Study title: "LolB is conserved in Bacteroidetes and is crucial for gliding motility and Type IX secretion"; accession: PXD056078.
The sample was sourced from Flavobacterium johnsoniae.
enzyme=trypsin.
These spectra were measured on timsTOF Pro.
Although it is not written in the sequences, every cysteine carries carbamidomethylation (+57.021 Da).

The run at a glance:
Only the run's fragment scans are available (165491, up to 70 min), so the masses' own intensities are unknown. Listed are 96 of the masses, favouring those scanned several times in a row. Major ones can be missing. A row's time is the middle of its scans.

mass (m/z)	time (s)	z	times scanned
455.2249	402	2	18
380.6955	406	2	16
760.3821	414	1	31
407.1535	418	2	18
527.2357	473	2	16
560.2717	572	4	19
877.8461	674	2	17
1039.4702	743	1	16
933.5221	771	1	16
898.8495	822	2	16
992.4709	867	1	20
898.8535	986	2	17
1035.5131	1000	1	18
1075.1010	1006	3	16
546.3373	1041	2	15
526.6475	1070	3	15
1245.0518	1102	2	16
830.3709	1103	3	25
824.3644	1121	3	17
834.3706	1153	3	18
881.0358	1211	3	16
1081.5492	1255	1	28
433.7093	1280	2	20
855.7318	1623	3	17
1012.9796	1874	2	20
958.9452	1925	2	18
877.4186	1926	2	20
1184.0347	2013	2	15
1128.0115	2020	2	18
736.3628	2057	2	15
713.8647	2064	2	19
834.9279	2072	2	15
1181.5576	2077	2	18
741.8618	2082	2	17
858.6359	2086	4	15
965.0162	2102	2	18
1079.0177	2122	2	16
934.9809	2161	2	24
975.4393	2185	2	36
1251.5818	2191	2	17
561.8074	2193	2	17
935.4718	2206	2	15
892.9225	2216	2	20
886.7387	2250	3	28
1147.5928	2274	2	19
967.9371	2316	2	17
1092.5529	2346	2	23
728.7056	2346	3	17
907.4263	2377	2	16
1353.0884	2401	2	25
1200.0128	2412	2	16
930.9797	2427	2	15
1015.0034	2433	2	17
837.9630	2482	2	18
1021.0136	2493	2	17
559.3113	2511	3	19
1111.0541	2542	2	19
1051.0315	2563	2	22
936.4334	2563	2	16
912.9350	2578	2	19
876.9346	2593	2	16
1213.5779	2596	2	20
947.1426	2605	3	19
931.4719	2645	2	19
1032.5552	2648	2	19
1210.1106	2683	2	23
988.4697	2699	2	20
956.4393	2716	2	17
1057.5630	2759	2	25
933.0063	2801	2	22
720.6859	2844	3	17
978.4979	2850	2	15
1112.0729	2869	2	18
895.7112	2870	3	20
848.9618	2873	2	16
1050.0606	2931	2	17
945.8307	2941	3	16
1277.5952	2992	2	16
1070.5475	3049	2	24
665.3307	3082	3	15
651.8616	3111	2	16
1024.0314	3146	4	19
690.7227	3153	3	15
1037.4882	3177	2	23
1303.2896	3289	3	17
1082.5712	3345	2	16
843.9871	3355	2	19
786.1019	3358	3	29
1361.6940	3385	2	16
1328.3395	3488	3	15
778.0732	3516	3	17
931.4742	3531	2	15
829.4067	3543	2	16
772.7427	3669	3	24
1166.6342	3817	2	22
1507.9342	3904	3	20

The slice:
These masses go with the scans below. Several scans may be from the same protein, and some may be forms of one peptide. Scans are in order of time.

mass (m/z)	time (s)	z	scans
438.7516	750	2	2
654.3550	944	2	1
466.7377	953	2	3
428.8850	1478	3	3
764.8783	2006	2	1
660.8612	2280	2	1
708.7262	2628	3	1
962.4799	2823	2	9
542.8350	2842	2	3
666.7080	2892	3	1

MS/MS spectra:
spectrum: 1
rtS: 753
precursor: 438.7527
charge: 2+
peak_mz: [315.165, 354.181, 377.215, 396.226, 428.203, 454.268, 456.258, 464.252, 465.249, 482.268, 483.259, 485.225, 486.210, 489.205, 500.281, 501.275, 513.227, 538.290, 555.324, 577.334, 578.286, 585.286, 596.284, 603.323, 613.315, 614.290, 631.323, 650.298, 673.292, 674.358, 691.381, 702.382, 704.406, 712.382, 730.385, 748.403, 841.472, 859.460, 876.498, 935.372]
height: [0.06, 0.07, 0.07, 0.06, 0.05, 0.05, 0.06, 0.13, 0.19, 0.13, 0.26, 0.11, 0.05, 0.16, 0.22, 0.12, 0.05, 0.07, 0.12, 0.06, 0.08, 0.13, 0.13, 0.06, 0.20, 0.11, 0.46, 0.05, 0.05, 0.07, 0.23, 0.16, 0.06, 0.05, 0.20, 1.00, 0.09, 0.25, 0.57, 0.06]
Possible sequences:
* KGNLSMVK (firm, 99%)
Peak annotations: 315.17: internal NLS, 377.22: y3, 396.23: b4-NH3, 464.25: y4, 482.27: b5-H2O, 483.26: b5-NH3, 500.28: b5, 577.33: y5, 603.32: a6, 613.32: b6-H2O, 614.29: b6-NH3, 631.32: b6, 674.36: y6-NH3, 691.38: y6, 712.38: b7-H2O, 730.39: b7, 748.40: y7, 876.50: precursor

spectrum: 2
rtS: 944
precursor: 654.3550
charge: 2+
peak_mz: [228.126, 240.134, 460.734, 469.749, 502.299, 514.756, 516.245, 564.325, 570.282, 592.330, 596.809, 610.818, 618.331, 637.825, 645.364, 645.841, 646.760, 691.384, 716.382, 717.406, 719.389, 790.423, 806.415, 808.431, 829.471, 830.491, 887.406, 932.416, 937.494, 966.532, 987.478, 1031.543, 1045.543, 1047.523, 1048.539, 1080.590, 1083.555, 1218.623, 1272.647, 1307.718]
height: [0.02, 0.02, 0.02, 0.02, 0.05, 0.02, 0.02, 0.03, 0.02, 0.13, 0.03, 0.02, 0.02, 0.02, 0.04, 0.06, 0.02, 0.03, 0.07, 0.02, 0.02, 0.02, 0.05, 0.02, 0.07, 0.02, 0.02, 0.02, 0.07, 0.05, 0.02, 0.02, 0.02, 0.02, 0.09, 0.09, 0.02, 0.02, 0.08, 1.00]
Possible sequences:
* VQNHIVDNQIK (firm, 99%)
Peak annotations: 460.73: b8^2+, 502.30: y4, 516.25: b9-NH3^2+, 564.33: a5, 592.33: b5, 645.36: precursor-H2O^2+, 645.84: precursor-NH3^2+, 691.38: b6, 716.38: y6, 806.42: b7, 829.47: y7, 966.53: y8, 1080.59: y9

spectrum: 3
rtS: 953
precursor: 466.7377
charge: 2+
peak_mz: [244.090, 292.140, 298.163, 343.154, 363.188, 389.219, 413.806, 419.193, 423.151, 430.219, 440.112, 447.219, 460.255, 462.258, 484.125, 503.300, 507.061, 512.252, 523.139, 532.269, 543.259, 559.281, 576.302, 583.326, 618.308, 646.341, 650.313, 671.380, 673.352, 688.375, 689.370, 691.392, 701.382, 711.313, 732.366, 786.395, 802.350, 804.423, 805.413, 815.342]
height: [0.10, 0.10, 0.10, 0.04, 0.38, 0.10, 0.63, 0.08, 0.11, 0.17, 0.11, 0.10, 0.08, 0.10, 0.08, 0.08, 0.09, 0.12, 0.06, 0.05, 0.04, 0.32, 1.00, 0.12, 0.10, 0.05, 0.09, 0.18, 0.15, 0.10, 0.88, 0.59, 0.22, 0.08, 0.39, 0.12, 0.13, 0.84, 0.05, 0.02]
Possible sequences:
* GADINVTDK (firm, 99%)
Peak annotations: 244.09: b3, 363.19: y3, 462.26: y4, 559.28: y5-NH3, 576.30: y5, 671.38: y6-H2O, 689.37: y6, 786.40: y7-H2O, 804.42: y7

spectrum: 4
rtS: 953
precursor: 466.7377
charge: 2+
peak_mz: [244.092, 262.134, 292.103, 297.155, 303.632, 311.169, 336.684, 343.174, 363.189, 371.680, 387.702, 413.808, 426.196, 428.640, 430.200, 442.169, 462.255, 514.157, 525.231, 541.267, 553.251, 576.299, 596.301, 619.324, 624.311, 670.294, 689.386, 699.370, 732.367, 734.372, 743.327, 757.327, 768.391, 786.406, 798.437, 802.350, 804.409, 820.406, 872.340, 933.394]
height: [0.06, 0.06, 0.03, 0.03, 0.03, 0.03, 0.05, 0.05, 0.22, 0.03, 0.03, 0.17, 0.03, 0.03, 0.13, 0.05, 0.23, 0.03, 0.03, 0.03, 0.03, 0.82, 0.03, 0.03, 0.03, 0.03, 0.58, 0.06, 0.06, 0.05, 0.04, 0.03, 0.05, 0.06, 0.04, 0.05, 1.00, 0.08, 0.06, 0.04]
Same precursor as scan 3 and at about the same time. Recurring here: that scan's b3, y3, y4, y5, y6 and y7.
Possible sequences:
* GADINVTDK (firm, 99%)
Peak annotations: 244.09: b3, 336.68: y6-NH3^2+, 363.19: y3, 462.26: y4, 576.30: y5, 689.39: y6, 786.41: y7-H2O, 804.41: y7

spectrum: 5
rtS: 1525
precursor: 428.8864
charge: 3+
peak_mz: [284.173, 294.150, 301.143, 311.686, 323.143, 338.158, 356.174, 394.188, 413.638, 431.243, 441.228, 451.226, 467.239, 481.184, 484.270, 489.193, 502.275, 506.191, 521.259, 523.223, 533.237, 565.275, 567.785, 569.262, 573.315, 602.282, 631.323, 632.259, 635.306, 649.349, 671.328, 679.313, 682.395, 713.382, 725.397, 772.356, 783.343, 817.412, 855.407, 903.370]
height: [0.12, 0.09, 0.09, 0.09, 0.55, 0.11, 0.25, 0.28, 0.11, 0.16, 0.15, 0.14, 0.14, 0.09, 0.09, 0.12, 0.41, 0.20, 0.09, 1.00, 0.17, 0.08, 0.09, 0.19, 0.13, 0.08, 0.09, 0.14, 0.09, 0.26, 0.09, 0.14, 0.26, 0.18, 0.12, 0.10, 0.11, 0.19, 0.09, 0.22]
Possible sequences:
* ANHAELFAFHK (firm, 99%)
Peak annotations: 284.17: y2, 323.14: b3, 356.17: internal AFH, 394.19: b4, 431.24: y3, 484.27: y4-H2O, 502.28: y4, 506.19: b5-NH3, 523.22: b5, 649.35: y5

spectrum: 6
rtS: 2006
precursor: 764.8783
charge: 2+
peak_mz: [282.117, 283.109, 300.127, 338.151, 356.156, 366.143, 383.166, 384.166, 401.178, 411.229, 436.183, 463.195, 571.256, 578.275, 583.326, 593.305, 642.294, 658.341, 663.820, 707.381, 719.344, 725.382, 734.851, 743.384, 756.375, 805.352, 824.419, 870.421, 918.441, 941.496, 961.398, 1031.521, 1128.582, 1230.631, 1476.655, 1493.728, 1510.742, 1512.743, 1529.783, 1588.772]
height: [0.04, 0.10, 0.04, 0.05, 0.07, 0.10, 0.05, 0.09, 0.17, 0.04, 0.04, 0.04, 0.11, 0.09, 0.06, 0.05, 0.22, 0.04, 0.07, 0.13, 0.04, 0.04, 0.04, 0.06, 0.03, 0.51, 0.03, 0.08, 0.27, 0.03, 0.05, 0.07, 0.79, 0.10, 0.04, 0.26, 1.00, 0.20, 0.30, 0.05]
Possible sequences:
* QGNTPLLYACYTK (tentative, 50%)
* QGNTPLIYACYTK (tentative, 50%)
Peak annotations (best match): 282.12: b3-H2O, 283.11: b3-NH3, 300.13: b3, 383.17: b4-H2O, 401.18: b4, 411.23: y3, 571.26: y4, 593.31: b6-H2O, 642.29: y5, 663.82: y11-NH3^2+, 707.38: b7-NH3, 756.38: precursor-NH3^2+, 805.35: y6, 870.42: b8-NH3, 918.44: y7, 1031.52: y8, 1128.58: y9

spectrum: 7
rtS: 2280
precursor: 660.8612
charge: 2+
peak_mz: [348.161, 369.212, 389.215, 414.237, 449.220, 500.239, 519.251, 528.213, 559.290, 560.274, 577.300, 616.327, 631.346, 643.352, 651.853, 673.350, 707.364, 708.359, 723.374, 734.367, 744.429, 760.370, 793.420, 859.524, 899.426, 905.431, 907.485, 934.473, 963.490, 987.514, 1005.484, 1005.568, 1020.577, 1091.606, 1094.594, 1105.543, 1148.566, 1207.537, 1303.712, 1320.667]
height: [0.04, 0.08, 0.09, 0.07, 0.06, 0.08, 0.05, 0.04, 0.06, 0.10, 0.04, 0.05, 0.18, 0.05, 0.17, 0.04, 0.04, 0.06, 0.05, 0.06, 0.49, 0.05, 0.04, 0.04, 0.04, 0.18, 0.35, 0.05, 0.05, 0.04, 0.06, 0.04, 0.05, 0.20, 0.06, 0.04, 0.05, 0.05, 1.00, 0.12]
Possible sequences:
* QTALYLLENGAK (firm, 99%)
Peak annotations: 389.22: y4, 414.24: b4, 559.29: b5-H2O, 560.27: b5-NH3, 577.30: b5, 631.35: y6, 651.85: precursor-H2O^2+, 673.35: b6-NH3, 744.43: y7, 907.49: y8, 1020.58: y9, 1091.61: y10

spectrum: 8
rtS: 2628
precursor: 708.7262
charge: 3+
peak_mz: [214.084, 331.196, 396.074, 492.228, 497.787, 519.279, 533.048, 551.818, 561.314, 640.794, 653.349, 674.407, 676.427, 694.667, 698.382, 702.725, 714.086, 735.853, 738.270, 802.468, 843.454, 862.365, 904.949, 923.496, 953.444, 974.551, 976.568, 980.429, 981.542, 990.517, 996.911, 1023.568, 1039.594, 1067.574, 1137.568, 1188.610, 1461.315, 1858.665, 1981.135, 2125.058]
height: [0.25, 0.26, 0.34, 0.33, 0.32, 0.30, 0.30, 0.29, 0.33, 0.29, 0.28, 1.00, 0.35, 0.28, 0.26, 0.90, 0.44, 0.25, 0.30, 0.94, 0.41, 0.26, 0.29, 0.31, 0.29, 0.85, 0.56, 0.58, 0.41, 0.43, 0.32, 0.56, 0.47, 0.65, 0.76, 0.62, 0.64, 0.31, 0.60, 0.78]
Possible sequences:
* SGNSLLHLTVQTAQIEIATK (good, 90%)
Peak annotations: 653.35: b13-NH3^2+, 674.41: y6, 702.73: precursor-H2O^3+, 802.47: y7, 923.50: b9, 974.55: y9

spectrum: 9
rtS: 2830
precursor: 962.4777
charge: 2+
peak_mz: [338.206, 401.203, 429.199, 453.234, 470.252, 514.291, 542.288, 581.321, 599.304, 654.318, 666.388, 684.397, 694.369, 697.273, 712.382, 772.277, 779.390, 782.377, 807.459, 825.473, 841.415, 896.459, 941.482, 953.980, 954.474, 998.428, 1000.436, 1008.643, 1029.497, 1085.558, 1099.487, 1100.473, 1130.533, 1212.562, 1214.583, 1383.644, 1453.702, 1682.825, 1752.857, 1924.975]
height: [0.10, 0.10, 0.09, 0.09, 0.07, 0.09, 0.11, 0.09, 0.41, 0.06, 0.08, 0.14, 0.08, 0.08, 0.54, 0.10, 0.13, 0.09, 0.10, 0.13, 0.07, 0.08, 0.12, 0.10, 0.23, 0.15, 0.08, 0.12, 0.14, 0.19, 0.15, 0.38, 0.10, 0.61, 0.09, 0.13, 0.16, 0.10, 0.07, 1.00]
Possible sequences:
* ELLDAGILTSEEFETEK (good, 90%)
Peak annotations: 338.21: b3-H2O, 453.23: b4-H2O, 514.29: a5, 542.29: b5, 599.30: b6, 654.32: y11-H2O^2+, 684.40: a7, 694.37: b7-H2O, 712.38: b7, 807.46: b8-H2O, 825.47: b8, 841.42: y15^2+, 953.98: precursor-NH3^2+, 954.47: precursor-NH3^2+ isotope, 998.43: y8, 1099.49: y9, 1212.56: y10, 1453.70: y13

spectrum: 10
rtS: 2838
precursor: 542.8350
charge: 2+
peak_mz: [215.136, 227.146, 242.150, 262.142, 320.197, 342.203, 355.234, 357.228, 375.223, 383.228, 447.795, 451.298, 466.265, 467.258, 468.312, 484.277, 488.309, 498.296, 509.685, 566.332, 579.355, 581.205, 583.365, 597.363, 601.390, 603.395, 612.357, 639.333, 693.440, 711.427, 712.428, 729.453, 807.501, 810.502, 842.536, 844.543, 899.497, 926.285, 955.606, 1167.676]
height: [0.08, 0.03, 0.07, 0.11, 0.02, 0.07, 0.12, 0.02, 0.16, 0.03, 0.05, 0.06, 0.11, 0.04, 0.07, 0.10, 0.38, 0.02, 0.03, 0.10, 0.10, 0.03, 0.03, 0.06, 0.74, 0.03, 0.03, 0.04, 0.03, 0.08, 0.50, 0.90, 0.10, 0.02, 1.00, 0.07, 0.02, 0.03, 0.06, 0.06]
Possible sequences:
* EIIQLLLDK (firm, 99%)
Peak annotations: 215.14: a2, 242.15: internal IQ, 262.14: y2, 342.20: internal LLD, 355.23: internal IIQ, 375.22: y3, 466.27: b4-H2O, 467.26: b4-NH3, 484.28: b4, 488.31: y4, 579.36: b5-H2O, 597.36: b5, 601.39: y5, 712.43: y6-NH3, 729.45: y6, 842.54: y7

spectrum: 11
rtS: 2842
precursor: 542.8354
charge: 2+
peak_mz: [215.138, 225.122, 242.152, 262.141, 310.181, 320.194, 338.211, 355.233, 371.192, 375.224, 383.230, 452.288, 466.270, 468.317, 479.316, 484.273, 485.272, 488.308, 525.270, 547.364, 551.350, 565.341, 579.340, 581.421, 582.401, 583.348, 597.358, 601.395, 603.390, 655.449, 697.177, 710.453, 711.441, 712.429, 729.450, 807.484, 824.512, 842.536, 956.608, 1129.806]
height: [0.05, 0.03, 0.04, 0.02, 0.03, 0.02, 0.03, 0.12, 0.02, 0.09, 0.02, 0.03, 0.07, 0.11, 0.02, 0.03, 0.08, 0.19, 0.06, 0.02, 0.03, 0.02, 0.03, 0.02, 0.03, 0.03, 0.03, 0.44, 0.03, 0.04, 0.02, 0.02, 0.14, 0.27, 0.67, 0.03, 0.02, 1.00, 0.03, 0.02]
The same precursor as scan 10 and at about the same time. Recurring here: scan 10's b4, b5, y2, y3, y4, y5, y6 and y7.
Possible sequences:
* EIIQLLLDK (firm, 99%)
Peak annotations: 215.14: a2, 225.12: b2-H2O, 242.15: internal IQ, 262.14: y2, 338.21: b3-H2O, 355.23: internal IIQ, 375.22: y3, 466.27: b4-H2O, 468.32: internal IIQL, 484.27: b4, 488.31: y4, 579.34: b5-H2O, 597.36: b5, 601.40: y5, 710.45: b6, 711.44: y6-H2O, 712.43: y6-NH3, 729.45: y6, 824.51: y7-H2O, 842.54: y7

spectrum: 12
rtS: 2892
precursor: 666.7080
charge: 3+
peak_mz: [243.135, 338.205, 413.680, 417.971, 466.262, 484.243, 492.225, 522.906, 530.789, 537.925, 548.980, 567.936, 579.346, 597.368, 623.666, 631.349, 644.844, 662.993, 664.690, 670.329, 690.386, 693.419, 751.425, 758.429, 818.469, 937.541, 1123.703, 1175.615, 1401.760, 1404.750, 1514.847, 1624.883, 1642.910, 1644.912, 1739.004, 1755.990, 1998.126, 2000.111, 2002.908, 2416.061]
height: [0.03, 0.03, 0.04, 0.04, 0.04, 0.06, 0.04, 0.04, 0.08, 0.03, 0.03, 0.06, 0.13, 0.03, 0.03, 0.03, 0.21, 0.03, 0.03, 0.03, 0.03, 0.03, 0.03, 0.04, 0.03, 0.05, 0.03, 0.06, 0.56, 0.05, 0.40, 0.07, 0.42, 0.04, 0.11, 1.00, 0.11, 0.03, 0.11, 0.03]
Against scan 11, the neutral mass is about 913.45 Da heavier. Recurring here: scan 11's b5. Moved by the same mass: that scan's y4 to 1401.76 (y13 here), y5 to 1514.85 (y14 here), y6 to 1642.91 (y15 here), y7 to 1755.99 (y16 here).
Possible sequences:
* EIIQLLLDKGADINVTDK (good, 90%)
Peak annotations: 243.14: b2, 338.21: b3-H2O, 530.79: y10^2+, 579.35: b5-H2O, 597.37: b5, 644.84: y12^2+, 693.42: b6-NH3, 818.47: b15^2+, 1401.76: y13, 1514.85: y14, 1624.88: y15-H2O, 1642.91: y15, 1755.99: y16, 1998.13: precursor

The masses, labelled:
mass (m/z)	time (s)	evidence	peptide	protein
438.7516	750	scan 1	KGNLSMVK	Ankyrin (A5FLJ0)
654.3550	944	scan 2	VQNHIVDNQIK	DUF6850 domain-containing protein (A5FLX4)
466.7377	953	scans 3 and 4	GADINVTDK	Ankyrin (A5FLJ0)
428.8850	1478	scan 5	ANHAELFAFHK	DUF6850 domain-containing protein (A5FLX4)
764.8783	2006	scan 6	QGNTPLLYACYTK (I or L uncertain)	Ankyrin (A5FLJ0)
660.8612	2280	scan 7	QTALYLLENGAK	Ankyrin (A5FLJ0)
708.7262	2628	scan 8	SGNSLLHLTVQTAQIEIATK	Ankyrin (A5FLJ0)
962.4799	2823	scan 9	ELLDAGILTSEEFETEK	Ankyrin (A5FLJ0)
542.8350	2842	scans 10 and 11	EIIQLLLDK	Ankyrin (A5FLJ0)
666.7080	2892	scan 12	EIIQLLLDKGADINVTDK	Ankyrin (A5FLJ0)

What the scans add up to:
- Scans 1, 3, 4, 6, 7, 8, 9, 10, 11 and 12: 8 peptides of Ankyrin (Fjoh_0898, A5FLJ0). These scans cover residues 82-93, 100-119, 148-178, 311-318 and 428-444 of its 450 residues.
- Scans 2 and 5: 2 peptides of DUF6850 domain-containing protein (Fjoh_0765, A5FLX4). These scans cover residues 40-50 and 323-333 of its 531 residues.